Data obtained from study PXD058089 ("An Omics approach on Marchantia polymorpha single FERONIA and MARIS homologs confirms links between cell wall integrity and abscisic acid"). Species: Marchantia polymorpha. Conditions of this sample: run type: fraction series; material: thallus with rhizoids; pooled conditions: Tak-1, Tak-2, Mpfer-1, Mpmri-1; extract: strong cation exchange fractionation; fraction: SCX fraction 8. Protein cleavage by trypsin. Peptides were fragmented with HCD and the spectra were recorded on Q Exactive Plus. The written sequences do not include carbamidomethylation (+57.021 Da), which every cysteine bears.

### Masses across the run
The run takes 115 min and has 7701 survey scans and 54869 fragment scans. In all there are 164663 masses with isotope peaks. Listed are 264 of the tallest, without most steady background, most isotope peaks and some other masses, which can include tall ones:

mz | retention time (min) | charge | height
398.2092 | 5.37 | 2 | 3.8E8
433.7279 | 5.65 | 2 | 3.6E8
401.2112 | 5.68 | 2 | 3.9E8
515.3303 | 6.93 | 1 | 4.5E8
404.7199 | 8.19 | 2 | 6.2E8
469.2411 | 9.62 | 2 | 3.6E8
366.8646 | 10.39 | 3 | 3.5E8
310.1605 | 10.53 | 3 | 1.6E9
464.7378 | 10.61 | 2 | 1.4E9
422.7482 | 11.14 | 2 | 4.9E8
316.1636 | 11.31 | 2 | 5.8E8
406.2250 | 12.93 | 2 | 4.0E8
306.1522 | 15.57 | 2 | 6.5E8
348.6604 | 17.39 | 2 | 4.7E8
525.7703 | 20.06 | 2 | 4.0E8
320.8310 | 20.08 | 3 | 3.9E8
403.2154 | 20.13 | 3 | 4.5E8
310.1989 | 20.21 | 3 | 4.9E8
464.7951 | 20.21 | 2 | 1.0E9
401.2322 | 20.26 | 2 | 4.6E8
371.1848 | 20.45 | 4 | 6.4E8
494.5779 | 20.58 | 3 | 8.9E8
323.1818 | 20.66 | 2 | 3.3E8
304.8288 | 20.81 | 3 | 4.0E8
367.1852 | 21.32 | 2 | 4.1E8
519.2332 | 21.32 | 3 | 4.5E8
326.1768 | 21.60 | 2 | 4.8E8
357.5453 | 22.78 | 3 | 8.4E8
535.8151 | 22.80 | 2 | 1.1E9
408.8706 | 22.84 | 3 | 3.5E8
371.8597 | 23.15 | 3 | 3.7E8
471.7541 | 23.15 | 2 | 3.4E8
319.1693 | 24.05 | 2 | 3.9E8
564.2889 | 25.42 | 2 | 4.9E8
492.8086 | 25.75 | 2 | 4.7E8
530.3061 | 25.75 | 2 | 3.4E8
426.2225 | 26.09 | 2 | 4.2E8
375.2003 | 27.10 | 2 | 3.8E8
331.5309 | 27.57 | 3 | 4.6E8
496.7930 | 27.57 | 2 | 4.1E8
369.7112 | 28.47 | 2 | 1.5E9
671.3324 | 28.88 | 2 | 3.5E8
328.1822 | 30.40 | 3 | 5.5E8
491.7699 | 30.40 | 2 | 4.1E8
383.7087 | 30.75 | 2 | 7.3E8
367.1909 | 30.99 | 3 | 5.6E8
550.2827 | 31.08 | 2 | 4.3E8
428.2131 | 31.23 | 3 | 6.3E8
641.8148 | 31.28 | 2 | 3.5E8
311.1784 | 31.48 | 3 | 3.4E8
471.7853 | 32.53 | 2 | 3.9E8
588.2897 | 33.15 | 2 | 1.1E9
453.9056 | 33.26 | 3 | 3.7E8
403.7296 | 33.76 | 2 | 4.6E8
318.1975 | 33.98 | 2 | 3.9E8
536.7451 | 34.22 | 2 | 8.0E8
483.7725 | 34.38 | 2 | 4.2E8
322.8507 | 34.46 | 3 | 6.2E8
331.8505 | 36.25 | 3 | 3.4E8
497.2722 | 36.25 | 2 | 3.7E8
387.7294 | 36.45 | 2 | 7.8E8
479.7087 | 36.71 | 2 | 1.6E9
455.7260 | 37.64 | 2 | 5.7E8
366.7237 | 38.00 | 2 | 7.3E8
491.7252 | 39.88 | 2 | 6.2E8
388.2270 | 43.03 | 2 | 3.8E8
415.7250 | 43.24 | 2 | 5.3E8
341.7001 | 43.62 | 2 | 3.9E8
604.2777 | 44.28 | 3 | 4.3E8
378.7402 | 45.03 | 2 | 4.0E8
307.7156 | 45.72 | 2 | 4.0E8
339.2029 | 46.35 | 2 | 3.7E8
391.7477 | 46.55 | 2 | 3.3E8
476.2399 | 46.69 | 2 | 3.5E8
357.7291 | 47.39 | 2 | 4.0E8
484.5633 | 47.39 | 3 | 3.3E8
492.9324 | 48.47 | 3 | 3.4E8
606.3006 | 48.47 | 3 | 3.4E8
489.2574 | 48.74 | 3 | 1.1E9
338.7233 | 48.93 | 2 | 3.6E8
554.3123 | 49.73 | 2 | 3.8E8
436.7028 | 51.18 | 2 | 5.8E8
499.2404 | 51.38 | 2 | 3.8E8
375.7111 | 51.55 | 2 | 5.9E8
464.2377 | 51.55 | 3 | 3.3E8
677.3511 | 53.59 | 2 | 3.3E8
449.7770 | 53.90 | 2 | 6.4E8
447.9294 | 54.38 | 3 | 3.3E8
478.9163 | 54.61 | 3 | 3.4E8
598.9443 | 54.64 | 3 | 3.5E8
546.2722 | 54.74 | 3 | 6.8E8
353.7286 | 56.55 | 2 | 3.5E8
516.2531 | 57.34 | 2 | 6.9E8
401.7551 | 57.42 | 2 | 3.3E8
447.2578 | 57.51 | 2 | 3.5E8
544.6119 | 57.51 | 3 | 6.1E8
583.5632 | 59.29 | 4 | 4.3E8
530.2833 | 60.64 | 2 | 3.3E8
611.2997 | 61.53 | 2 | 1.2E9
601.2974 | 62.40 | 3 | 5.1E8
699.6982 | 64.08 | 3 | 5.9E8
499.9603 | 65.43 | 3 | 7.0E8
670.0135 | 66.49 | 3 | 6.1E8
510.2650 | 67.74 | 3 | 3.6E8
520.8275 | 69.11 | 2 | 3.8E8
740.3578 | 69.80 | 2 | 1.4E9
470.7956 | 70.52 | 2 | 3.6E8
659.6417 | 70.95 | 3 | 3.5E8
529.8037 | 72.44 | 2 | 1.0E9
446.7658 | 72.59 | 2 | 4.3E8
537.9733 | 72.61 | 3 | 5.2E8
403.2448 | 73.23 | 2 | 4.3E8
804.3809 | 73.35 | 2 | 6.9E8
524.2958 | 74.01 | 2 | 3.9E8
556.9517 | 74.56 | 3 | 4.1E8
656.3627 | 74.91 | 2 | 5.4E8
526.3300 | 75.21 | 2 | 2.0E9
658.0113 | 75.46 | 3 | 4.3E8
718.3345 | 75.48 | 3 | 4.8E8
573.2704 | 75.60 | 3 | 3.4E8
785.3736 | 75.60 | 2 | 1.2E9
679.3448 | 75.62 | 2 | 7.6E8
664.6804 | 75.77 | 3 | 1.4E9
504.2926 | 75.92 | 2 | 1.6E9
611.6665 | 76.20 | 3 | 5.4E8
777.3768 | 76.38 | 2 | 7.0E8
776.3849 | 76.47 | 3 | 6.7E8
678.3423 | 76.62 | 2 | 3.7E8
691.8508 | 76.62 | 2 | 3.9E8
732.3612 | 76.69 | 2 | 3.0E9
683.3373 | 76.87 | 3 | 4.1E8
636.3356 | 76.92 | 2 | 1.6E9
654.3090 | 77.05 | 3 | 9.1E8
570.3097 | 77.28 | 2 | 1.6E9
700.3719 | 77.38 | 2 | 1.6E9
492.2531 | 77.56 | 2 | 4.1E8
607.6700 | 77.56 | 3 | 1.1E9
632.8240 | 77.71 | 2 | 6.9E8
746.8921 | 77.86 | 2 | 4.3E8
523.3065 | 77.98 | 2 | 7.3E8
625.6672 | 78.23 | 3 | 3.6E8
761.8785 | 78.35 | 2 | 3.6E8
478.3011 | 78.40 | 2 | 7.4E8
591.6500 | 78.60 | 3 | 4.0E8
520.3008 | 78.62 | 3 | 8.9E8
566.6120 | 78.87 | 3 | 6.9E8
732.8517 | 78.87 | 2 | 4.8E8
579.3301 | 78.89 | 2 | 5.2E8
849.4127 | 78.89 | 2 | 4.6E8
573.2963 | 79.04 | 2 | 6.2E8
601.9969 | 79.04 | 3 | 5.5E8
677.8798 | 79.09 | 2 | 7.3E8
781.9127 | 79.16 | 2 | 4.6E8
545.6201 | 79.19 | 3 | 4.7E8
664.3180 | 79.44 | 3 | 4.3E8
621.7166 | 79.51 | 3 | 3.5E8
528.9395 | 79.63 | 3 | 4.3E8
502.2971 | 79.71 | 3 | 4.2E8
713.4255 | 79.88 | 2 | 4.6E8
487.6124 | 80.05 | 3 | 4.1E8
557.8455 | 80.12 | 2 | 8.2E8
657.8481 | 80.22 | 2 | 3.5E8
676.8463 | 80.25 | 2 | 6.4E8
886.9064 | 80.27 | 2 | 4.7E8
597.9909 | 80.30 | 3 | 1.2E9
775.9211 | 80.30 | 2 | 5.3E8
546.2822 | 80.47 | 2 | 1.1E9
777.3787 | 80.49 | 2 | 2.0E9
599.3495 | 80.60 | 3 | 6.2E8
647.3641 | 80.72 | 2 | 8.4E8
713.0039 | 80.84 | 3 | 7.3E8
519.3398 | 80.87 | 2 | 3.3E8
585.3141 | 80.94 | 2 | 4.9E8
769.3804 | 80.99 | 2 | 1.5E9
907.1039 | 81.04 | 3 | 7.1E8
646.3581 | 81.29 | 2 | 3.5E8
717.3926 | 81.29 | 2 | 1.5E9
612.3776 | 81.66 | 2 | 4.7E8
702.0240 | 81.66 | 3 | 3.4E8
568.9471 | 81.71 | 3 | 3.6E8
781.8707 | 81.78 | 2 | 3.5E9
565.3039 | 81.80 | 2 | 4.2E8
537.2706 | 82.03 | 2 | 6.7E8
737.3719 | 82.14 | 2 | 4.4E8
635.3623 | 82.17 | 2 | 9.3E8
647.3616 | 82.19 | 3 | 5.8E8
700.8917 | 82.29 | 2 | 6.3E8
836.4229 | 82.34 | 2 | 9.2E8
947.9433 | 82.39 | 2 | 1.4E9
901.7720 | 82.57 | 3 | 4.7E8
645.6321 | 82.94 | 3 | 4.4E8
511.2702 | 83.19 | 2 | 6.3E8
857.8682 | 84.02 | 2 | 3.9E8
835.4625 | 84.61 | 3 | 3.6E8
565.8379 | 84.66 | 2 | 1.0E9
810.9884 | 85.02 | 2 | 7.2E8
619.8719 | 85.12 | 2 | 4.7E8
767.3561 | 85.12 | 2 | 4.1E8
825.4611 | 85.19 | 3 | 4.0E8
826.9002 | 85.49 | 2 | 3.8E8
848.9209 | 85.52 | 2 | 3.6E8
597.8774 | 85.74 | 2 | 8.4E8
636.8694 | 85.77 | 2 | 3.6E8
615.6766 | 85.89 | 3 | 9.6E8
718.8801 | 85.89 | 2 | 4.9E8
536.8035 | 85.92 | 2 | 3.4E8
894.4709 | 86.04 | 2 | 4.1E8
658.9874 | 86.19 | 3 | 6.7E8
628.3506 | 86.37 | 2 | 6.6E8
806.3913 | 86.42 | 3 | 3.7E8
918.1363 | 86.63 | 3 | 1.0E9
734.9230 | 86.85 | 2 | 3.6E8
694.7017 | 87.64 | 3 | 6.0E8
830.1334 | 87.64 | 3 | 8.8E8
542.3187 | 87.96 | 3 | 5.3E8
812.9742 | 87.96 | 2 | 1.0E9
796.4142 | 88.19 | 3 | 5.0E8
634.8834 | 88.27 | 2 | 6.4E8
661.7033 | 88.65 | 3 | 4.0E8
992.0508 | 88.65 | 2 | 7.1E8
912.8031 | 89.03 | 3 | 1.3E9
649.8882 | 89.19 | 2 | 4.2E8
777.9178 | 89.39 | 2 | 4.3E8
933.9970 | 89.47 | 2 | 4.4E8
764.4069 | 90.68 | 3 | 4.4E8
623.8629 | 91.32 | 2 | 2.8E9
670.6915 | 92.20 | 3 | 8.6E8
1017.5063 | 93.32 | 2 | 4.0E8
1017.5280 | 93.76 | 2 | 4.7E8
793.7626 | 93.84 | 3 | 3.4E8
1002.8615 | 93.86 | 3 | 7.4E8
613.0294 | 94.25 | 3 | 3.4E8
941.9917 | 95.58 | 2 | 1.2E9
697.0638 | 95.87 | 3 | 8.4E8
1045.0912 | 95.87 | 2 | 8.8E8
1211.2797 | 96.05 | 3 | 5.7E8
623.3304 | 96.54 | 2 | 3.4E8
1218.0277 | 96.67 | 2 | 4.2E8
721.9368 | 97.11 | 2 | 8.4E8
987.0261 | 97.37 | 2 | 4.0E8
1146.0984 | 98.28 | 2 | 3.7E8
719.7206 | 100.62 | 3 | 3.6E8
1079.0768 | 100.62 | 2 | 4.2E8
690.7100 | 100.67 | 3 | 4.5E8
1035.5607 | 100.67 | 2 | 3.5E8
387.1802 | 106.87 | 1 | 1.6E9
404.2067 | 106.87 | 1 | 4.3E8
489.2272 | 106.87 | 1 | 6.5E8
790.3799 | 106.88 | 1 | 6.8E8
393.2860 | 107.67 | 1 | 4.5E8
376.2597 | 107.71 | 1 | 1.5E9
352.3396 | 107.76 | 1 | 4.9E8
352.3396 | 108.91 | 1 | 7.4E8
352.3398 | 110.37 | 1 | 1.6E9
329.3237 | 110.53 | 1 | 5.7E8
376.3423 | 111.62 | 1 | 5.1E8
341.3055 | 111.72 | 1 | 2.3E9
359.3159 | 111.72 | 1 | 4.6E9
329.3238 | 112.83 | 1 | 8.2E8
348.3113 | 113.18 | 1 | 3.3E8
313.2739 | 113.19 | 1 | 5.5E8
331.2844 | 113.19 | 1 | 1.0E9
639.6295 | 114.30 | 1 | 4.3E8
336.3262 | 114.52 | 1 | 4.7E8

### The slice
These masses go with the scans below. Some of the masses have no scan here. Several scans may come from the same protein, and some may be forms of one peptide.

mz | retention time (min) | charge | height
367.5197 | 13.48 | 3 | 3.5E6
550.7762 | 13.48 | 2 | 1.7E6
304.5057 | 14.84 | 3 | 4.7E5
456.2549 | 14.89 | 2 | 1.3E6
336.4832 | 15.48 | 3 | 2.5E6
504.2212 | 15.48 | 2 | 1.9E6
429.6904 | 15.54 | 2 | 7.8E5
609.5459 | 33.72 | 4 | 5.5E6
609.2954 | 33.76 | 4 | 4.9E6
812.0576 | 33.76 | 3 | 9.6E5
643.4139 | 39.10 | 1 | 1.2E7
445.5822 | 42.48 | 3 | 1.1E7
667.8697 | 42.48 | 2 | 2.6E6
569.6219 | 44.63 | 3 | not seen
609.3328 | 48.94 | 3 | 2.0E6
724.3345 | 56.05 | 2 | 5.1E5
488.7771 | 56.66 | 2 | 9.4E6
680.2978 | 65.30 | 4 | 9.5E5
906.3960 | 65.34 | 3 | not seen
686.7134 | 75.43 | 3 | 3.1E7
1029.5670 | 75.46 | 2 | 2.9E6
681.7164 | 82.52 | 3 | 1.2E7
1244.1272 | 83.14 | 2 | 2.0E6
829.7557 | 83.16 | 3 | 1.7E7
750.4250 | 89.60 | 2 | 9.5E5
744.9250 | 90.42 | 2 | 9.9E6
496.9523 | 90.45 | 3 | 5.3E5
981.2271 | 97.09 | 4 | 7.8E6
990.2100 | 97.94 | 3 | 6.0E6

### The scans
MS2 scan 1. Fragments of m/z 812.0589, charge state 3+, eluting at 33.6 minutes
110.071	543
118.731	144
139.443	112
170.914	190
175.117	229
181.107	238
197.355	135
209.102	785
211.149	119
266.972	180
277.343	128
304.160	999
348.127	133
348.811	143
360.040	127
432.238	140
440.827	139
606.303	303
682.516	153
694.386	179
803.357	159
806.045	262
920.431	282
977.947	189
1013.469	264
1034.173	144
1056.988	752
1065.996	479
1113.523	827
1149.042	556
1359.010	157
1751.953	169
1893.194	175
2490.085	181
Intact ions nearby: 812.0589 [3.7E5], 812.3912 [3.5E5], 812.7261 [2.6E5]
Interpretation: HALSADNEQKEPPREEIADER (prob. 0.90)
From: BAT2 N-terminal domain-containing protein (AXG93_4291s1000, A0A176VQG3)
Fragment assignments:
y2: 304.160
y19^2: 1113.523
b2: 209.102
y18^2: 1056.988
y20^2: 1149.042
H immonium: 110.071
b19^2: 1065.996
y10^2: 606.303
y15^2: 920.431
y17^2: 1013.469
precursor-H2O^3: 806.045
a2: 181.107
y1: 175.117
y16^2: 977.947

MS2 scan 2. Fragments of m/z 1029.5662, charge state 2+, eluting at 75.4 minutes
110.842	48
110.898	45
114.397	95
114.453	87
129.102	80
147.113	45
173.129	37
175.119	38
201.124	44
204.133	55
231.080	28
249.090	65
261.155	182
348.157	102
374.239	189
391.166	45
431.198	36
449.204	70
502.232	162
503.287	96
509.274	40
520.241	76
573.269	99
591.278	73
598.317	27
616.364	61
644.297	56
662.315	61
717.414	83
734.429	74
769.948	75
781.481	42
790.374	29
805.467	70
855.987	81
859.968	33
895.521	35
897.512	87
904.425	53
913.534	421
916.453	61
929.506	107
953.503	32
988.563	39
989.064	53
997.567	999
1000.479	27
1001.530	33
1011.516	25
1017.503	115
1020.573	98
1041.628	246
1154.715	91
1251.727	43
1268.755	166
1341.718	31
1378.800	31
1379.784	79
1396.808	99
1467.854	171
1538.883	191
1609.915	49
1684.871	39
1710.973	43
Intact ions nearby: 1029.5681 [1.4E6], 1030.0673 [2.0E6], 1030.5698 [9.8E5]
Interpretation: SIM[Oxidation]TAAAQNIKPVTLELGGK (prob. 0.99)
From: Aldehyde dehydrogenase domain-containing protein (Mp_3g17400, A0AAF6B1U3)
Fragment assignments:
precursor-CH4SO^2: 997.567
y9: 913.534
y10: 1041.628
y15: 1538.883
y4: 374.239
y3: 261.155
y14: 1467.854
y12: 1268.755
b5-H2O: 502.232
b10: 1017.503
y18^2: 929.506
b3: 348.157
y13: 1396.808
b6-H2O: 573.269
precursor-H2O^2: 1020.573
y5: 503.287
y11: 1154.715
y18-CH4SO^2: 897.512
y7: 717.414
y17^2: 855.987
y1-H2O: 129.102
y13-NH3: 1379.784
b5: 520.241
y15^2: 769.948
y14^2: 734.429
b6: 591.278
b4: 449.204
y16^2: 805.467
internal M[Oxidation]T: 249.090
y6: 616.364
b7: 662.315
b7-H2O: 644.297
y2: 204.133
b9: 904.425
y16: 1609.915
internal M[Oxidation]TAA: 391.166
y1: 147.113
b2: 201.124
y17: 1710.973
y12-NH3: 1251.727
b16: 1684.871
a2: 173.129
b4-H2O: 431.198
y9-H2O: 895.521
b10-CH4SO: 953.503
y13-H2O: 1378.800
b13: 1341.718
b8: 790.374
internal M[Oxidation]T-H2O: 231.080
b7-CH4SO: 598.317
b10-NH3: 1000.479

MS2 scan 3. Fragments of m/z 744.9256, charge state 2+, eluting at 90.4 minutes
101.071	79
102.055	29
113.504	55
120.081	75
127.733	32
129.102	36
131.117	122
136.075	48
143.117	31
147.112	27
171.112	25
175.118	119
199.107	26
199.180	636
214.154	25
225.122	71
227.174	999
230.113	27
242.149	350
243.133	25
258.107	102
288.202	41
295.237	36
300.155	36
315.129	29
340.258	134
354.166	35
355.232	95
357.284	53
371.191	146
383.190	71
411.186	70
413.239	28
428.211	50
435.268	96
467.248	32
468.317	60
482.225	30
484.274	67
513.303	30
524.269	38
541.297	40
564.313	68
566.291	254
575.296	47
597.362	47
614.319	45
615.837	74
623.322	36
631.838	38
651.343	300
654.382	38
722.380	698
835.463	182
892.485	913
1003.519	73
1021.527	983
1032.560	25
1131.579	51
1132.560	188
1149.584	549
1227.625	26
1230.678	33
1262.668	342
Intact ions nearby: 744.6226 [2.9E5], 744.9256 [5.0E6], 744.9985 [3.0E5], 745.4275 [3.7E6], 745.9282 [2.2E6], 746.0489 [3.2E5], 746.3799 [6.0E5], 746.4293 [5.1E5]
Interpretation: LLLQEGIASEFLR (prob. 0.99)
From: Aldehyde dehydrogenase domain-containing protein (Mp_3g17400, A0AAF6B1U3)
Fragment assignments:
b2: 227.174
y9: 1021.527
y8: 892.485
y6: 722.380
a2: 199.180
y10: 1149.584
internal LQ: 242.149
y11: 1262.668
y5: 651.343
y10-H2O^2: 566.291
y10-NH3: 1132.560
y7: 835.463
internal LQE: 371.191
b3: 340.258
y1: 175.118
internal QE: 258.107
y3: 435.268
internal LLQ: 355.232
Q immonium: 101.071
F immonium: 120.081
y9-H2O: 1003.519
y4: 564.313
internal LLQE: 484.274
b4: 468.317
y10-H2O: 1131.579
internal LQEG: 428.211
y10^2: 575.296
b5: 597.362
y2: 288.202
b6: 654.382
y11^2: 631.838
y11-NH3^2: 623.322
internal EGI: 300.155
internal GI-CO: 143.117
internal QEG: 315.129
E immonium: 102.055
internal QE-CO: 230.113
internal GI: 171.112
internal LQ-CO: 214.154

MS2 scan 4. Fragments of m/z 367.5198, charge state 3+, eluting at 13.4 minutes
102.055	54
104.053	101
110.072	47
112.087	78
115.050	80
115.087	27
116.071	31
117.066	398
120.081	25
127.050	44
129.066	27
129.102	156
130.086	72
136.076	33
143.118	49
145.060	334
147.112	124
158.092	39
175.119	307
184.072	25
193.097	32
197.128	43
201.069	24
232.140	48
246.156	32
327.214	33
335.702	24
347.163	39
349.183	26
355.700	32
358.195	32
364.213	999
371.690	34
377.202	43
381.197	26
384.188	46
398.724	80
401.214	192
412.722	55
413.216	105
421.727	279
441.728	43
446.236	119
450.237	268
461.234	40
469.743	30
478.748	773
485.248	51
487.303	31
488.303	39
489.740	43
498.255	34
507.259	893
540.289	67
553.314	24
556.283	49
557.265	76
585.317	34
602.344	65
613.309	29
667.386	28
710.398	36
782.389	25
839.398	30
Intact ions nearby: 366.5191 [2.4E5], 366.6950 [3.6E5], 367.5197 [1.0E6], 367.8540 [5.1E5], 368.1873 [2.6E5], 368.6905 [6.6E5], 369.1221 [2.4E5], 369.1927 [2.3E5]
Interpretation: SGGGN[Deamidated]GLRPER (prob. 0.99)
From: BAT2 N-terminal domain-containing protein (AXG93_4291s1000, A0A176VQG3)
Fragment assignments:
y6^2: 364.213
y10^2: 507.259
y9^2: 478.748
a2: 117.066
b2: 145.060
y1: 175.119
y7^2: 421.727
y8^2: 450.237
y3: 401.214
y7-NH3^2: 413.216
internal GG: 115.050
R-NH3 immonium: 112.087
y4-NH3: 540.289
y7-H2O^2: 412.722
E immonium: 102.055
y3-NH3: 384.188
b2-H2O: 127.050
y8-NH3^2: 441.728
y1-NH3: 158.092
y6-NH3: 710.398
y10-H2O^2: 498.255
internal GLR: 327.214
y6-NH3^2: 355.700
y9-H2O^2: 469.743
b3-H2O: 184.072
y5^2: 335.702

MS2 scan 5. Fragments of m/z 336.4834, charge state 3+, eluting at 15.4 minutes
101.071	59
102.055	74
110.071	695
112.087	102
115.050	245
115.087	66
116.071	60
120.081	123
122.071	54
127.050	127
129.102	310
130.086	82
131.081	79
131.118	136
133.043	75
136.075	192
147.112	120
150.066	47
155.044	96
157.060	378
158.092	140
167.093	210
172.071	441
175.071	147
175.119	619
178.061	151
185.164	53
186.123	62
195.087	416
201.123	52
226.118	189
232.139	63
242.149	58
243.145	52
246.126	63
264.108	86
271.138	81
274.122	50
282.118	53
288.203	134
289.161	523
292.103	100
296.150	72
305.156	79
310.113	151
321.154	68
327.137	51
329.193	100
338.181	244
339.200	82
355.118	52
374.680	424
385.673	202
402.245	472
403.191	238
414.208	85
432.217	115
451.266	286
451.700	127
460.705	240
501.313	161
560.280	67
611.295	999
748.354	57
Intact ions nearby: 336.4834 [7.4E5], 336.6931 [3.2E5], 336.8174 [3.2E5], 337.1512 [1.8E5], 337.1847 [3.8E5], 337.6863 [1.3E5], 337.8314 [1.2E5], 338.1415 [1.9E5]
Interpretation: SDGHCLYR (prob. 0.99)
From: OTU domain-containing protein (AXG93_2318s1250, A0A176VN84)
Fragment assignments:
y4: 611.295
H immonium: 110.071
y1: 175.119
y5^2: 374.680
y3: 451.266
y2: 338.181
y7^2: 460.705
y6^2: 403.191
Y immonium: 136.075
internal DGH: 310.113
a2: 175.071
y1-NH3: 158.092
y7-H2O^2: 451.700
R-NH3 immonium: 112.087
C(cam) immonium: 133.043
y2-NH3: 321.154
y5: 748.354
internal GHC: 355.118

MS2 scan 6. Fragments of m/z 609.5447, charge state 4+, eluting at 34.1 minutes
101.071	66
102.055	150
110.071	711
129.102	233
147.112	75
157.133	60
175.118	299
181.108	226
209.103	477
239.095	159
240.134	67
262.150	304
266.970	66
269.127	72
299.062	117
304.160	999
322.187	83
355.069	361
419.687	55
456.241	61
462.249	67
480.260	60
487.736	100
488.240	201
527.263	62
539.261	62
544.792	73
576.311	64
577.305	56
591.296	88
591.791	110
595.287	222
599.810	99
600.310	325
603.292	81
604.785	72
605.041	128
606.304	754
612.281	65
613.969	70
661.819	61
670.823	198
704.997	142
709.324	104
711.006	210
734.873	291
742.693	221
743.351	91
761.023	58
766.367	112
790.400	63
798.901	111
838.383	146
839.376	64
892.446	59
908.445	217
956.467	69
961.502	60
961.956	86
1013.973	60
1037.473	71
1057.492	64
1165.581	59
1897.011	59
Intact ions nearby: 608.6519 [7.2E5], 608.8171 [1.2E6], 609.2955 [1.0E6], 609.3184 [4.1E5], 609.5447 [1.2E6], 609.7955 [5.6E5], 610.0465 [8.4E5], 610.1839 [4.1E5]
Interpretation: HALSADNEQKEPPREEIADER via the M+1 peak (prob. 0.99)
From: BAT2 N-terminal domain-containing protein (AXG93_4291s1000, A0A176VQG3)
Fragment assignments:
y2: 304.160
y10^2: 606.304
H immonium: 110.071
b2: 209.103
y1: 175.118
y12^2: 734.873
a2: 181.108
b6: 595.287
y19^3: 742.693
b19^3: 711.006
y11^2: 670.823
E immonium: 102.055
y18^3: 704.997
precursor-NH3^4: 605.041
y20^3: 766.367
y13^2: 798.901
b7: 709.324
b3: 322.187
precursor-H2O^4: 604.785
y15^3: 613.969
b5-H2O: 462.249
Q immonium: 101.071
b11^2: 612.281
b19-NH3^2: 1057.492
y13-NH3^2: 790.400
y11-H2O^2: 661.819
b5: 480.260
b8^2: 419.687

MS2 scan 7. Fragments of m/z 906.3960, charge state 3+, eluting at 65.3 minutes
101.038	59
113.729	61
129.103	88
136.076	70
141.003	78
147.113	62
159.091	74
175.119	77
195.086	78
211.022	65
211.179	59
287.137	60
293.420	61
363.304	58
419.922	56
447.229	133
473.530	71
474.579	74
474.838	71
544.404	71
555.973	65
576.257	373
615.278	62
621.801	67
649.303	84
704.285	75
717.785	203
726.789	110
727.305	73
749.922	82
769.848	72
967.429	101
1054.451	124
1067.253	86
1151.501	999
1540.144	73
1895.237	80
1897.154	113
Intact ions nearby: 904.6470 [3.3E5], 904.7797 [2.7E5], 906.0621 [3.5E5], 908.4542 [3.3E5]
Interpretation: DKYAHM[Oxidation]SGWSDASIPSGNFSDGAGSR via the M+1 peak (prob. 0.60); else DKYAHMSGW[Oxidation]SDASIPSGNFSDGAGSR via the M+1 peak (prob. 0.25)
Localization is not certain.
From: BAT2 N-terminal domain-containing protein (AXG93_4291s1000, A0A176VQG3)
Fragment assignments (best match):
y12: 1151.501
y12^2: 576.257
b13-H2O^2: 717.785
y5: 447.229
y11: 1054.451
b13^2: 726.789
y10: 967.429
y1: 175.119
W immonium: 159.091
Y immonium: 136.076
b5: 615.278

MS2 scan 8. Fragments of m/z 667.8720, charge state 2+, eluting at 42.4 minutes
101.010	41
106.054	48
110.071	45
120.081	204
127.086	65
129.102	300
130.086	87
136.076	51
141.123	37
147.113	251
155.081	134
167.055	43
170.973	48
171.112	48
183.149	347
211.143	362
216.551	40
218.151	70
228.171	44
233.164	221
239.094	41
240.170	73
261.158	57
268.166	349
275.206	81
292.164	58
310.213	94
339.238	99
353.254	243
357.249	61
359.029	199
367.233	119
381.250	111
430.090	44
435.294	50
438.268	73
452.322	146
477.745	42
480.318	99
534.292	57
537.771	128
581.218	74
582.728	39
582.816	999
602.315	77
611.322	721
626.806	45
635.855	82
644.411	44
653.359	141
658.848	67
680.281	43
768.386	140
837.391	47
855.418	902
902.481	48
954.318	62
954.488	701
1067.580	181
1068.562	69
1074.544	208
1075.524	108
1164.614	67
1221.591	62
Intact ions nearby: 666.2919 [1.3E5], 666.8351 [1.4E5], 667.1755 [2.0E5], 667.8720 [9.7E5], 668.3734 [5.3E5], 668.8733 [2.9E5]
Interpretation: LGPLVSDSQYKK (prob. 0.99)
From: Aldehyde dehydrogenase domain-containing protein (Mp_3g17400, A0AAF6B1U3)
Fragment assignments:
y10^2: 582.816
y7: 855.418
y11^2: 611.322
y8: 954.488
internal PL: 211.143
b3: 268.166
internal PL-CO: 183.149
y1-H2O: 129.102
y1: 147.113
a4: 353.254
y9: 1067.580
a5: 452.322
y5: 653.359
y6: 768.386
internal GP: 155.081
internal GPLV: 367.233
b4: 381.250
b5: 480.318
internal PLV: 310.213
y1-NH3: 130.086
y2: 275.206
y11-H2O^2: 602.315
y3: 438.268
a3: 240.170
y10: 1164.614
internal GP-CO: 127.086
internal YK: 292.164
y9^2: 534.292
Y immonium: 136.076
b2: 171.112
y8^2: 477.745

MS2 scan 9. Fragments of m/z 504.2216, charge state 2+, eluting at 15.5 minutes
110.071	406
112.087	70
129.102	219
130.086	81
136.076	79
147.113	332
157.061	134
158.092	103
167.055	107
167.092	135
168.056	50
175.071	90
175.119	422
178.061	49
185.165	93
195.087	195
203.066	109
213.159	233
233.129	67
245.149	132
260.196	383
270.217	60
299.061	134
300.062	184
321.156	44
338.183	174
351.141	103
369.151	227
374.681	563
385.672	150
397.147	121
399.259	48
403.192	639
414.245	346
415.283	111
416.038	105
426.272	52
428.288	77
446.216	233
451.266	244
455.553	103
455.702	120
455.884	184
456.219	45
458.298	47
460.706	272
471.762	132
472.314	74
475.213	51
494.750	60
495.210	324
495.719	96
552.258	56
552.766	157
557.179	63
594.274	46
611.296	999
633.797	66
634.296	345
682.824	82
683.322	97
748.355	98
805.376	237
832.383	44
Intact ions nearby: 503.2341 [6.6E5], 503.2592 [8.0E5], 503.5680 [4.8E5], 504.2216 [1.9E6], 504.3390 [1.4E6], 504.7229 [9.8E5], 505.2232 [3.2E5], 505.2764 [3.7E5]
Same neutral mass as scan 5, in a different charge state and at about the same time. The peaks in common include scan 5's y1, y2, y3, y4, y5, y5^2, y6^2 and y7^2.
Interpretation: SDGHCLYR (prob. 0.99)
From: OTU domain-containing protein (AXG93_2318s1250, A0A176VN84)
Fragment assignments:
y4: 611.296
y6^2: 403.192
y5^2: 374.681
y1: 175.119
H immonium: 110.071
y7^2: 460.706
y3: 451.266
y6: 805.376
a4: 369.151
internal GH: 195.087
y2: 338.183
internal GH-CO: 167.092
b4: 397.147
b2: 203.066
y1-NH3: 158.092
y5: 748.355
a2: 175.071
Y immonium: 136.076
R-NH3 immonium: 112.087
b5: 557.179
y4-NH3: 594.274
y2-NH3: 321.156

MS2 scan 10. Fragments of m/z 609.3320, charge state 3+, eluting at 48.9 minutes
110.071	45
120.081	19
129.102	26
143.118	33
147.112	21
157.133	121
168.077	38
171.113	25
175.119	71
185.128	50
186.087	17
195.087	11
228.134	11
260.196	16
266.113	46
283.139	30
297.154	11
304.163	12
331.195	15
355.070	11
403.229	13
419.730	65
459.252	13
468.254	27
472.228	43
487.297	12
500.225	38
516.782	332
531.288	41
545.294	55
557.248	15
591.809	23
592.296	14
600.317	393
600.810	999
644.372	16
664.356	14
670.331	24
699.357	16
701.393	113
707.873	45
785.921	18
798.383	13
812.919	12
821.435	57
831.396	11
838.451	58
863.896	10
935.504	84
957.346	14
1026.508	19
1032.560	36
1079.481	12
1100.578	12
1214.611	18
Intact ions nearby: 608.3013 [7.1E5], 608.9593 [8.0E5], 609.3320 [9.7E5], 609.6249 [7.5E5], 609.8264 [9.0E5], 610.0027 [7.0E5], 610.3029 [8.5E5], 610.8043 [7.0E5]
Interpretation: AIAGVSLNGTNNQVRPSK (prob. 0.90)
From: OTU domain-containing protein (AXG93_2318s1250, A0A176VN84)
Fragment assignments:
a2: 157.133
y16^2: 821.435
b2: 185.128
y13^2: 707.873
y1-H2O: 129.102
y1: 147.112
y15^2: 785.921
y11: 1214.611
y13-NH3^2: 699.357
y3: 331.195
y12^2: 664.356
y10: 1100.578
y16-NH3^2: 812.919
y4: 487.297

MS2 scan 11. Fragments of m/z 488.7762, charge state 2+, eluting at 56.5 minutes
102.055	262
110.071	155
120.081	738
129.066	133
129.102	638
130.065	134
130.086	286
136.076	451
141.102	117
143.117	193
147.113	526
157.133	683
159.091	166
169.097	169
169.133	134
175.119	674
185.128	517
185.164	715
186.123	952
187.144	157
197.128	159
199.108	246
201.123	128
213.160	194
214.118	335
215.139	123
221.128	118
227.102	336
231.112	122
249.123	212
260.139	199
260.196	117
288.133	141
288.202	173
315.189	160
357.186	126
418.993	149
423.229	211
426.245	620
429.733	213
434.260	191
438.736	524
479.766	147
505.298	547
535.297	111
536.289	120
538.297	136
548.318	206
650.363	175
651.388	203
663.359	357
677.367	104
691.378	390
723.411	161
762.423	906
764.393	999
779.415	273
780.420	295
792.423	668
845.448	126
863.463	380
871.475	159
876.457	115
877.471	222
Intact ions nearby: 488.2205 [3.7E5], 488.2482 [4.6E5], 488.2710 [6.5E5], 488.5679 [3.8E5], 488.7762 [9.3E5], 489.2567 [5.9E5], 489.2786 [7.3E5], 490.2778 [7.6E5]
Interpretation: LATWASSIK (prob. 0.99)
From: Aldehyde dehydrogenase domain-containing protein (Mp_3g17400, A0AAF6B1U3)
Fragment assignments:
a2: 157.133
y7: 792.423
y1-H2O: 129.102
y5: 505.298
y1: 147.113
b2: 185.128
y6: 691.378
y8: 863.463
y1-NH3: 130.086
y8-H2O^2: 423.229
y4: 434.260
W immonium: 159.091
y8-H2O: 845.448
y2: 260.196

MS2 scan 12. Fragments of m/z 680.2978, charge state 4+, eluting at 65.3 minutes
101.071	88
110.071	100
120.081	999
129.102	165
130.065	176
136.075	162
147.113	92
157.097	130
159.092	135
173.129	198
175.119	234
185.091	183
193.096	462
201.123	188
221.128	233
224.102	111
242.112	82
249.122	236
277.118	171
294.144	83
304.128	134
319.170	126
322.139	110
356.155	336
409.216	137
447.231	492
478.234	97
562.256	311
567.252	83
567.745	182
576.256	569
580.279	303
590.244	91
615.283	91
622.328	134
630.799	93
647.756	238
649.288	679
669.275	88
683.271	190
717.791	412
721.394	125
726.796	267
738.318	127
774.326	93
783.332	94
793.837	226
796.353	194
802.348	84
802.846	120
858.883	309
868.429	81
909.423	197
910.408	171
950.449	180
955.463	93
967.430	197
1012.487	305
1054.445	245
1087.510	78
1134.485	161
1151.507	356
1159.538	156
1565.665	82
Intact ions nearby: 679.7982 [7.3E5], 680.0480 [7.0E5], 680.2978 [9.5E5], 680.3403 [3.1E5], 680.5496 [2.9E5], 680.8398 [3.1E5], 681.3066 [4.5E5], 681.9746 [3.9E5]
Interpretation: DKYAHM[Oxidation]SGWSDASIPSGNFSDGAGSR via the M+2 peak (prob. 0.70); else DKYAHMSGW[Oxidation]SDASIPSGNFSDGAGSR via the M+2 peak (prob. 0.25)
Localization is not certain.
From: BAT2 N-terminal domain-containing protein (AXG93_4291s1000, A0A176VQG3)
Fragment assignments (best match):
F immonium: 120.081
y7: 649.288
y12^2: 576.256
y5: 447.231
b13-H2O^2: 717.791
y12: 1151.507
internal PSGN: 356.155
y6: 562.256
b13^2: 726.796
y11: 1054.445
b11^2: 647.756
y1: 175.119
internal SI-CO: 173.129
y10: 967.430
y8: 796.353
b12^2: 683.271
internal SI: 201.123
internal PS: 185.091
y12-NH3^2: 567.745
y9: 910.408
Y immonium: 136.075
y12-NH3: 1134.485
W immonium: 159.092
internal PS-CO: 157.097
y3: 319.170
internal PSG-H2O: 224.102
H immonium: 110.071
b4: 478.234
b14^2: 783.332
b14-H2O^2: 774.326
b10^2: 590.244
b5: 615.283
y12-H2O^2: 567.252
internal PSG: 242.112
b14: 1565.665

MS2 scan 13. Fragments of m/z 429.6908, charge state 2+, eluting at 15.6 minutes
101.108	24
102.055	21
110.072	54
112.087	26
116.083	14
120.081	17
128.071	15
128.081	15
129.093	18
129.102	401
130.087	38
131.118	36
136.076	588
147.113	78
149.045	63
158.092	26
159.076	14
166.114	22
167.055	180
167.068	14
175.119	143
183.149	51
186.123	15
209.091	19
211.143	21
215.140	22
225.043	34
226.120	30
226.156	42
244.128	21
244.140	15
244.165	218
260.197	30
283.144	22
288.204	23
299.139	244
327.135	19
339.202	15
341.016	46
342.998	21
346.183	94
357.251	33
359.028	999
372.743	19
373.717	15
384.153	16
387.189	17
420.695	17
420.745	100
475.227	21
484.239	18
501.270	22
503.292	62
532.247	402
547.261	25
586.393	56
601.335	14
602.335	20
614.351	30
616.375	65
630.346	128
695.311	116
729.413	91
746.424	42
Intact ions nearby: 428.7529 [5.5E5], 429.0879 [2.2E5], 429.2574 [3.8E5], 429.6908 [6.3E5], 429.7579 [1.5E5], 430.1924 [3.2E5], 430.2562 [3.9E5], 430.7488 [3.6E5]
Interpretation: YYGEGGGR (prob. 0.99)
From: BAT2 N-terminal domain-containing protein (AXG93_4291s1000, A0A176VQG3)
Fragment assignments:
Y immonium: 136.076
y6: 532.247
a2: 299.139
y1: 175.119
y7: 695.311
y4: 346.183
R-NH3 immonium: 112.087
y1-NH3: 158.092
E immonium: 102.055
y5: 475.227
b2: 327.135
b3: 384.153

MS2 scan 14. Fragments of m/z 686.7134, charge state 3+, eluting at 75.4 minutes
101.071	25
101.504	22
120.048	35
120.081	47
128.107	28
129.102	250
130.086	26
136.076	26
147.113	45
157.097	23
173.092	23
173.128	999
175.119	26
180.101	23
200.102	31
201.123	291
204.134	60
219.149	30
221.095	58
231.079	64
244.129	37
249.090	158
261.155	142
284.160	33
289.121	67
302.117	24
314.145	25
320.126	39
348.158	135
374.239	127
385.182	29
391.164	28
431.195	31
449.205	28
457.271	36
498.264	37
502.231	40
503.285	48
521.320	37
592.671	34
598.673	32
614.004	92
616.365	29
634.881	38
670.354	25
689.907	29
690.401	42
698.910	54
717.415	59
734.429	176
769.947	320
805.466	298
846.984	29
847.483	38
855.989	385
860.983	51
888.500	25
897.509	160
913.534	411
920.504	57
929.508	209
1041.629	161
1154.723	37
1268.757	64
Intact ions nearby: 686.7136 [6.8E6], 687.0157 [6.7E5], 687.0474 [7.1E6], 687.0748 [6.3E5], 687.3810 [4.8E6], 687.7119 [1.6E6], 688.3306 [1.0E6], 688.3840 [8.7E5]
The same neutral mass as scan 2, at another charge and at about the same time. Shared peaks include that scan's y10, y11, y12, y14^2, y15^2, y16^2, y17^2 and y18^2.
Interpretation: SIM[Oxidation]TAAAQNIKPVTLELGGK (prob. 0.99)
From: Aldehyde dehydrogenase domain-containing protein (Mp_3g17400, A0AAF6B1U3)
Fragment assignments:
a2: 173.128
y9: 913.534
y17^2: 855.989
y15^2: 769.947
y16^2: 805.466
b2: 201.123
y1-H2O: 129.102
y18^2: 929.508
y14^2: 734.429
y10: 1041.629
y18-CH4SO^2: 897.509
internal M[Oxidation]T: 249.090
y3: 261.155
b3: 348.158
y4: 374.239
y12: 1268.757
internal M[Oxidation]T-H2O: 231.079
y2: 204.134
y7: 717.415
internal M[Oxidation]T-CO: 221.095
y18-H2O^2: 920.504
y13^2: 698.910
y5: 503.285
y1: 147.113
y13-NH3^2: 690.401
b5-H2O: 502.231
internal M[Oxidation]TA: 320.126
y17-NH3^2: 847.483
y12^2: 634.881
y11: 1154.723
y10^2: 521.320
y3-NH3: 244.129
y9^2: 457.271
b3-CH4SO: 284.160
b4-H2O: 431.195
internal AQ: 200.102
y13-H2O^2: 689.907
y17-H2O^2: 846.984
internal AAQN: 385.182
y6: 616.365
internal M[Oxidation]TAA: 391.164
b4: 449.205
y1-NH3: 130.086
Q immonium: 101.071
internal AQN: 314.145
internal M[Oxidation]TA-H2O: 302.117
internal TA: 173.092

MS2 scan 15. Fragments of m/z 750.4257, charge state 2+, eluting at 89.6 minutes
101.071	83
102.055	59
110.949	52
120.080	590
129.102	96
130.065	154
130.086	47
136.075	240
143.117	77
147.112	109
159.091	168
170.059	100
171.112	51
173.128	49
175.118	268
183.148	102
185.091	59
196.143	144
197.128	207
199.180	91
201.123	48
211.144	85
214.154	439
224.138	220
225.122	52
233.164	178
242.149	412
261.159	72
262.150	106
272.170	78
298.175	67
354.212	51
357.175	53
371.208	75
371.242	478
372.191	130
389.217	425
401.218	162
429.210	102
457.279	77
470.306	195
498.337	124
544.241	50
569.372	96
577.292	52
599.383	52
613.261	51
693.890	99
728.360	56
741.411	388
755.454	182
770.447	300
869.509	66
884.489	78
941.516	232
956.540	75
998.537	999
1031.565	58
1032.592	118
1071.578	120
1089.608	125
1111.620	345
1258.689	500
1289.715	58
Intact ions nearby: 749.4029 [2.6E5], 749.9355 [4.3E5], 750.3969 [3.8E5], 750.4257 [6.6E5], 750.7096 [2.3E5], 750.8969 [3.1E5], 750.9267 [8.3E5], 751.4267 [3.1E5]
Interpretation: QLFIGGEWVVPVR (prob. 0.99)
From: Aldehyde dehydrogenase domain-containing protein (Mp_3g17400, A0AAF6B1U3)
Fragment assignments:
y9: 998.537
F immonium: 120.080
y11: 1258.689
y3: 371.242
a2: 214.154
b3: 389.217
b2: 242.149
precursor-H2O^2: 741.411
y10: 1111.620
y1: 175.118
y8: 941.516
b2-H2O: 224.138
internal VP: 197.128
y4: 470.306
y6: 755.454
internal LF-CO: 233.164
W immonium: 159.091
b3-NH3: 372.191
y5: 569.372
a1: 101.071
y7: 884.489
internal IG-CO: 143.117
b3-H2O: 371.208
internal LF: 261.159
E immonium: 102.055
b7-NH3: 728.360
internal IGGE: 357.175
b2-NH3: 225.122
y3-NH3: 354.212
internal IG: 171.112

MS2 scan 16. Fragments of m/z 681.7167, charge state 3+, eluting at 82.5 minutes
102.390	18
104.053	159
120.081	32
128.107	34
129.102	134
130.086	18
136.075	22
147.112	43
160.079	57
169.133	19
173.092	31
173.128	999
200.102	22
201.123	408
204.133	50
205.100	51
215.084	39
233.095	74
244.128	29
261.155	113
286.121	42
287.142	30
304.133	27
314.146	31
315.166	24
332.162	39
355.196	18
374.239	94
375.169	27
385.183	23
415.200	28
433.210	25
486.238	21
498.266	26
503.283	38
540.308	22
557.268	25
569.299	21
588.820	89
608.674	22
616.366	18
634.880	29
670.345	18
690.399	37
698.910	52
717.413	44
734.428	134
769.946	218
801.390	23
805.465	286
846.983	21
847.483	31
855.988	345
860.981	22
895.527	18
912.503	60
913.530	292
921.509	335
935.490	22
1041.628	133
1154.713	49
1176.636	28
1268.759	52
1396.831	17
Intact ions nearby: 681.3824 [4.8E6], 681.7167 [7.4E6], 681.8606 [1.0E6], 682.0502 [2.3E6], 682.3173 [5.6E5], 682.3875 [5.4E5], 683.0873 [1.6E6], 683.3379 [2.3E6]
Interpretation: SIMTAAAQNIKPVTLELGGK via the M+1 peak (prob. 0.99)
From: Aldehyde dehydrogenase domain-containing protein (Mp_3g17400, A0AAF6B1U3)
Fragment assignments:
a2: 173.128
b2: 201.123
y17^2: 855.988
y18^2: 921.509
y9: 913.530
y16^2: 805.465
y15^2: 769.946
M immonium: 104.053
y14^2: 734.428
y1-H2O: 129.102
y10: 1041.628
y3: 261.155
y4: 374.239
internal MT: 233.095
y18-H2O^2: 912.503
y12: 1268.759
y13^2: 698.910
internal MT-CO: 205.100
y2: 204.133
y11: 1154.713
y7: 717.413
y1: 147.112
internal MTA-H2O: 286.121
b3: 332.162
internal MT-H2O: 215.084
y5: 503.283
y13-NH3^2: 690.399
internal AQN: 314.146
y17-NH3^2: 847.483
internal TA: 173.092
y12^2: 634.880
y3-NH3: 244.128
b4-H2O: 415.200
internal MTAA: 375.169
internal MTA: 304.133
b4: 433.210
b6-H2O: 557.268
internal TAAA: 315.166
internal AAQN: 385.183
internal AQ: 200.102
y17-H2O^2: 846.983
b5-H2O: 486.238
y1-NH3: 130.086
y6: 616.366
y9-H2O: 895.527

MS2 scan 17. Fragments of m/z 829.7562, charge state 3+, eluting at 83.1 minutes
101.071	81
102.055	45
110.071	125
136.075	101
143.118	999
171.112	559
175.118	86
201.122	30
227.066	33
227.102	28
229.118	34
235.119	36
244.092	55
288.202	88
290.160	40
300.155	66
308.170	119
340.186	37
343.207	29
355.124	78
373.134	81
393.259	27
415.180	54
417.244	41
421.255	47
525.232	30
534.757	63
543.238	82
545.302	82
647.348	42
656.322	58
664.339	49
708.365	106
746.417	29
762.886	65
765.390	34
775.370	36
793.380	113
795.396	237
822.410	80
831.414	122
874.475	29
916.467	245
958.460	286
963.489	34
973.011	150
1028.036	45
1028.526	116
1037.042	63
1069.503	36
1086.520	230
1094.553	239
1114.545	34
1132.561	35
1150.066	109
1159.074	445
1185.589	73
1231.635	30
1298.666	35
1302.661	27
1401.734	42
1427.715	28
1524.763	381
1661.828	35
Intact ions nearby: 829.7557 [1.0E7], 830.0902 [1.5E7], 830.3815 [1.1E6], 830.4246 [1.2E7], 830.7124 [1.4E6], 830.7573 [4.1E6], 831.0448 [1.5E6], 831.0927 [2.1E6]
Interpretation: AVEDQIGLHPELVQYSYQELR (prob. 0.99)
From: OTU domain-containing protein (AXG93_2318s1250, A0A176VN84)
Fragment assignments:
a2: 143.118
b2: 171.112
y19^2: 1159.074
y12: 1524.763
y7: 958.460
y15^2: 916.467
y18^2: 1094.553
y6: 795.396
y8: 1086.520
y16^2: 973.011
H immonium: 110.071
y13^2: 831.414
internal GLH: 308.170
y17-NH3^2: 1028.526
y19-H2O^2: 1150.066
y5: 708.365
Y immonium: 136.075
y2: 288.202
y1: 175.118
y4: 545.302
b5: 543.238
internal EDQ: 373.134
Q immonium: 101.071
y13-H2O^2: 822.410
internal EDQ-H2O: 355.124
y9: 1185.589
b3: 300.155
y12^2: 762.886
y17^2: 1037.042
y8-H2O^2: 534.757
b6: 656.322
internal DQ: 244.092
b4: 415.180
internal IGLH: 421.255
E immonium: 102.055
y17-H2O^2: 1028.036
b13: 1401.734
y3: 417.244
internal PEL: 340.186
internal HP: 235.119
y10: 1298.666
y13: 1661.828
internal VE: 229.118
b9: 963.489
internal VE-CO: 201.122
b5-H2O: 525.232
y11: 1427.715
internal PE: 227.102
b12: 1302.661

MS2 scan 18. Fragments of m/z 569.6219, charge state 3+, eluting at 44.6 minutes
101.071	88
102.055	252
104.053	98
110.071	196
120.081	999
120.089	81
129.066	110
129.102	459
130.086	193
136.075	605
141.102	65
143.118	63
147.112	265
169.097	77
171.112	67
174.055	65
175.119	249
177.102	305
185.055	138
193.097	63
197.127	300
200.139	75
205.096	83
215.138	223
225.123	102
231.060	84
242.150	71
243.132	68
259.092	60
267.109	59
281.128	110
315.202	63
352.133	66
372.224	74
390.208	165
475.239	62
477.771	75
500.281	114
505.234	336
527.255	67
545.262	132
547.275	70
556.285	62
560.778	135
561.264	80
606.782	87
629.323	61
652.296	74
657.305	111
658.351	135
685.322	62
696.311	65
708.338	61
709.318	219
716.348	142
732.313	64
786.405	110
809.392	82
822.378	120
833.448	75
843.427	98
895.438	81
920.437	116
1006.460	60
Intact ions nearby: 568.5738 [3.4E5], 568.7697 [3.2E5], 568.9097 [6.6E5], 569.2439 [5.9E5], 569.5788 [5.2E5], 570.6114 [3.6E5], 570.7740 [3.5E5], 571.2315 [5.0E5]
Interpretation: VRDSSLQGFSEGAGPAK via the M+1 peak (prob. 0.99)
From: BAT2 N-terminal domain-containing protein (AXG93_4291s1000, A0A176VQG3)
Fragment assignments:
b2-NH3^2: 120.081
y1-H2O: 129.102
b3-H2O^2: 177.102
y1: 147.112
E immonium: 102.055
y1-NH3: 130.086
y8: 716.348
b6: 658.351
b5: 545.262
y10: 920.437
y6: 500.281
b7: 786.405
b8: 843.427
Q immonium: 101.071
y2-H2O: 200.139
y4: 372.224
b5-H2O: 527.255
y3: 315.202
y7: 629.323

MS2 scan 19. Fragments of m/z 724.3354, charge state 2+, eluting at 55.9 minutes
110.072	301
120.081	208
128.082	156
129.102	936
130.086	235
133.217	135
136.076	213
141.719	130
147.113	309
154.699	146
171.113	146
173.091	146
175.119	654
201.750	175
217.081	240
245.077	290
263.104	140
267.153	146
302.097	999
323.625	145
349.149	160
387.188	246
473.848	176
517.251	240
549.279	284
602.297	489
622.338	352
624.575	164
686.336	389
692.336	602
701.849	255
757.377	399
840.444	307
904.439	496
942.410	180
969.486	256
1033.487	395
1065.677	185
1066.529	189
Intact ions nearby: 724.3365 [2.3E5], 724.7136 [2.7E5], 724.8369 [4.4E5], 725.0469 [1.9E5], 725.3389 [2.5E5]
Interpretation: DEGLEFAHNM[Oxidation]IR (prob. 0.99)
From: BAT2 N-terminal domain-containing protein (AXG93_4291s1000, A0A176VQG3)
Fragment assignments:
b3: 302.097
y1: 175.119
precursor-CH4SO^2: 692.336
y7: 904.439
y10^2: 602.297
y6: 757.377
y8: 1033.487
y5: 686.336
y5-CH4SO: 622.338
y7-CH4SO: 840.444
H immonium: 110.072
b2: 245.077
y4: 549.279
y8-CH4SO: 969.486
a2: 217.081
y8^2: 517.251
F immonium: 120.081
internal GL: 171.113

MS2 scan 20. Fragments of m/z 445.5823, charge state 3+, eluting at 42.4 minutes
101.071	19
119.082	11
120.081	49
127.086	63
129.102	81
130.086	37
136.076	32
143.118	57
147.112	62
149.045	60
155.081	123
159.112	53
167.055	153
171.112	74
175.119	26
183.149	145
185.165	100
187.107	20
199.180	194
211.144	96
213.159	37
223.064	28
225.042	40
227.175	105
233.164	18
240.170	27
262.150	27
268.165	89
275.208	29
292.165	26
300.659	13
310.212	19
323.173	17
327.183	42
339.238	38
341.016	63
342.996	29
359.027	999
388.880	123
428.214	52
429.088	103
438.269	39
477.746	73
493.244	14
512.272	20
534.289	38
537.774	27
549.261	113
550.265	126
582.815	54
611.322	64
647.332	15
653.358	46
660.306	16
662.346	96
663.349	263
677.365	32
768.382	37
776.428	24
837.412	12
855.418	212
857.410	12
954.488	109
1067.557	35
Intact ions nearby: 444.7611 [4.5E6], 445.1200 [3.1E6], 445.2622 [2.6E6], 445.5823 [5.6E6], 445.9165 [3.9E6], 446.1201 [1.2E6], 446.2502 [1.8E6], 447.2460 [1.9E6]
Same neutral mass as scan 8, in a different charge state and at about the same time. Recurring here: that scan's y6, y7, y8, y8^2, y9, y9^2, y10^2 and y11^2.
Interpretation: LGPLVSDSQYKK (prob. 0.99)
From: Aldehyde dehydrogenase domain-containing protein (Mp_3g17400, A0AAF6B1U3)
Fragment assignments:
y7: 855.418
y10^3: 388.880
y8: 954.488
b3: 268.165
y1-H2O: 129.102
b2: 171.112
y8^2: 477.746
y11^2: 611.322
y1: 147.112
a2: 143.118
y10^2: 582.815
y7^2: 428.214
y5: 653.358
y5^2: 327.183
y3: 438.269
y9^2: 534.289
y1-NH3: 130.086
y6: 768.382
y9: 1067.557
Y immonium: 136.076
y2: 275.208
a3: 240.170
internal PLVSD: 512.272
Q immonium: 101.071
internal PLV: 310.212
y7-H2O: 837.412

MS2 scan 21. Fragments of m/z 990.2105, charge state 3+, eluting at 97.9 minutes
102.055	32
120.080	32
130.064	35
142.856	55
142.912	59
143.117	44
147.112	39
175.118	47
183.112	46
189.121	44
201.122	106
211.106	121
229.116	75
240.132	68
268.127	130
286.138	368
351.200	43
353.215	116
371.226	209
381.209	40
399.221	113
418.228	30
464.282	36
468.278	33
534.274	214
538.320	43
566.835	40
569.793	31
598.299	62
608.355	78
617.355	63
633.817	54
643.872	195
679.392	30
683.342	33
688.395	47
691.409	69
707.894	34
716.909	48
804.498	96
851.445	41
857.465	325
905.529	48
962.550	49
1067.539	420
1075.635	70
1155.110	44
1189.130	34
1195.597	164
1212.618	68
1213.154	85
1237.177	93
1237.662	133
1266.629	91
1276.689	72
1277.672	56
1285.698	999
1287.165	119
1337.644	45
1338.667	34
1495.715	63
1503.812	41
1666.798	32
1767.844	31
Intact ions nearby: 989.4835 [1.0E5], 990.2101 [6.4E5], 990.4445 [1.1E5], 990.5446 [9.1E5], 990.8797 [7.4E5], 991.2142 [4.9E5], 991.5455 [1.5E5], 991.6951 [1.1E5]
Interpretation: EVGLPPGVLNIITGLGTAAGAPLSSHQGVDK (prob. 0.90)
From: Aldehyde dehydrogenase domain-containing protein (Mp_3g17400, A0AAF6B1U3)
Fragment assignments:
y27^2: 1285.698
y10: 1067.539
b3: 286.138
y10^2: 534.274
a4: 371.226
y12: 1195.597
b3-H2O: 268.127
b2-H2O: 211.106
b4: 399.221
a2: 201.122
y26^2: 1237.177
y13: 1266.629
b2: 229.116
y27-H2O^2: 1276.689
y12^2: 598.299
y13^2: 633.817
internal PPGV: 351.200
b4-H2O: 381.209
y1: 147.112
internal PPGVL: 464.282
y6: 683.342
a1: 102.055
y11^2: 569.793
y4: 418.228

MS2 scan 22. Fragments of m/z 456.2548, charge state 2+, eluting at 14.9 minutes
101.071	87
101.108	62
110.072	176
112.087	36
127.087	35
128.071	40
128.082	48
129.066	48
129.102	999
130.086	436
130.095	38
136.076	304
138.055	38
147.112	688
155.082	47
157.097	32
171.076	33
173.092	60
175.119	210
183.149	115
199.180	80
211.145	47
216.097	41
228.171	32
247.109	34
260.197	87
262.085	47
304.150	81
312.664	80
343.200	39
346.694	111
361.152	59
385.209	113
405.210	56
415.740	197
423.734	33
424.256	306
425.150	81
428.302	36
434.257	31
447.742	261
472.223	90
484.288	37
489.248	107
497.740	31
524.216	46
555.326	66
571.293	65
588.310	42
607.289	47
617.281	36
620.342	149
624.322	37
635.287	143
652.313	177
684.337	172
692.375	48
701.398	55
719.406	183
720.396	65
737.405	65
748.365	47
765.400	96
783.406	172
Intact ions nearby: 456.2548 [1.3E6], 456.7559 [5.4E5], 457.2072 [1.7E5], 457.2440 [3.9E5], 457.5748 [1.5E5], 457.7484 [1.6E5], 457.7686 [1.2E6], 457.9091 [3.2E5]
Interpretation: KVM[Oxidation]NYIK (prob. 0.99)
From: Aldehyde dehydrogenase domain-containing protein (Mp_3g17400, A0AAF6B1U3)
Fragment assignments:
y1-H2O: 129.102
y1: 147.112
y1-NH3: 130.086
precursor-CH4SO^2: 424.256
Y immonium: 136.076
precursor-NH3^2: 447.742
y6-CH4SO: 719.406
b5: 652.313
y6: 783.406
y5: 684.337
y5-CH4SO: 620.342
b5-NH3: 635.287
b4: 489.248
b6: 765.400
b4-NH3: 472.223
y2: 260.197
internal M[Oxidation]NY: 425.150
a6: 737.405
a1: 101.108
internal VM[Oxidation]N: 361.152
b6-CH4SO: 701.398
b6-NH3: 748.365
b2-NH3: 211.145
internal VM[Oxidation]NY: 524.216
a5: 624.322
b2: 228.171

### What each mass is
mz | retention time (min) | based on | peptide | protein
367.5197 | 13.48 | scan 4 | SGGGN[Deamidated]GLRPER | BAT2 N-terminal domain-containing protein (A0A176VQG3)
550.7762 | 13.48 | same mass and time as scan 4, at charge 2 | SGGGN[Deamidated]GLRPER | BAT2 N-terminal domain-containing protein (A0A176VQG3)
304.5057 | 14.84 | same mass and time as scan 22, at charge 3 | KVM[Oxidation]NYIK | Aldehyde dehydrogenase domain-containing protein (A0AAF6B1U3)
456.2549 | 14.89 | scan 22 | KVM[Oxidation]NYIK | Aldehyde dehydrogenase domain-containing protein (A0AAF6B1U3)
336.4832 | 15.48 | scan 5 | SDGHCLYR | OTU domain-containing protein (A0A176VN84)
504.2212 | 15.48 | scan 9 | SDGHCLYR | OTU domain-containing protein (A0A176VN84)
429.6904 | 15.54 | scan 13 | YYGEGGGR | BAT2 N-terminal domain-containing protein (A0A176VQG3)
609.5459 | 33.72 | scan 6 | HALSADNEQKEPPREEIADER via the M+1 peak | BAT2 N-terminal domain-containing protein (A0A176VQG3)
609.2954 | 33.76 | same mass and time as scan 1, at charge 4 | HALSADNEQKEPPREEIADER | BAT2 N-terminal domain-containing protein (A0A176VQG3)
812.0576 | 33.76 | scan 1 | HALSADNEQKEPPREEIADER | BAT2 N-terminal domain-containing protein (A0A176VQG3)
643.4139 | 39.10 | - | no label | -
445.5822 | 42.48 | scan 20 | LGPLVSDSQYKK | Aldehyde dehydrogenase domain-containing protein (A0AAF6B1U3)
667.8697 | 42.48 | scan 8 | LGPLVSDSQYKK | Aldehyde dehydrogenase domain-containing protein (A0AAF6B1U3)
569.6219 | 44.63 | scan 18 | VRDSSLQGFSEGAGPAK via the M+1 peak | BAT2 N-terminal domain-containing protein (A0A176VQG3)
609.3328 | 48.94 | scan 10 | AIAGVSLNGTNNQVRPSK | OTU domain-containing protein (A0A176VN84)
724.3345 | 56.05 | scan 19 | DEGLEFAHNM[Oxidation]IR | BAT2 N-terminal domain-containing protein (A0A176VQG3)
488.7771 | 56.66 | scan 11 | LATWASSIK | Aldehyde dehydrogenase domain-containing protein (A0AAF6B1U3)
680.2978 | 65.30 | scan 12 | DKYAHM[Oxidation]SGWSDASIPSGNFSDGAGSR via the M+2 peak (site uncertain) | BAT2 N-terminal domain-containing protein (A0A176VQG3)
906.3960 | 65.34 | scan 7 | DKYAHM[Oxidation]SGWSDASIPSGNFSDGAGSR via the M+1 peak (site uncertain) | BAT2 N-terminal domain-containing protein (A0A176VQG3)
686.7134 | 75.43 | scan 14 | SIM[Oxidation]TAAAQNIKPVTLELGGK | Aldehyde dehydrogenase domain-containing protein (A0AAF6B1U3)
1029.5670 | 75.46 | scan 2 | SIM[Oxidation]TAAAQNIKPVTLELGGK | Aldehyde dehydrogenase domain-containing protein (A0AAF6B1U3)
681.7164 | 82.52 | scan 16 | SIMTAAAQNIKPVTLELGGK via the M+1 peak | Aldehyde dehydrogenase domain-containing protein (A0AAF6B1U3)
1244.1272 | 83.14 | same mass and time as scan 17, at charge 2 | AVEDQIGLHPELVQYSYQELR | OTU domain-containing protein (A0A176VN84)
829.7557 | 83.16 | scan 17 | AVEDQIGLHPELVQYSYQELR | OTU domain-containing protein (A0A176VN84)
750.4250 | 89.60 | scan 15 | QLFIGGEWVVPVR | Aldehyde dehydrogenase domain-containing protein (A0AAF6B1U3)
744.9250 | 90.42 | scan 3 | LLLQEGIASEFLR | Aldehyde dehydrogenase domain-containing protein (A0AAF6B1U3)
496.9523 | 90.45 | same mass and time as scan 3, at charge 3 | LLLQEGIASEFLR | Aldehyde dehydrogenase domain-containing protein (A0AAF6B1U3)
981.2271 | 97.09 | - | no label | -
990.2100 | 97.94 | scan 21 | EVGLPPGVLNIITGLGTAAGAPLSSHQGVDK | Aldehyde dehydrogenase domain-containing protein (A0AAF6B1U3)

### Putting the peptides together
- Scans 1, 4, 6, 7, 12, 13, 18 and 19: 6 peptides of BAT2 N-terminal domain-containing protein (AXG93_4291s1000, A0A176VQG3). These scans cover residues 1011-1022, 1426-1446, 1685-1695, 1835-1851, 1857-1882 and 1896-1903 of its 2921 residues.
- Scans 2, 3, 8, 11, 14, 15, 16, 20, 21 and 22: 7 peptides of Aldehyde dehydrogenase domain-containing protein (Mp_3g17400, A0AAF6B1U3). These scans cover residues 9-21, 203-233, 245-264, 300-312, 314-322 and 333-350 of its 503 residues.
- Scans 5, 9, 10 and 17: 3 peptides of OTU domain-containing protein (AXG93_2318s1250, A0A176VN84). These scans cover residues 112-129 and 182-210 of its 337 residues.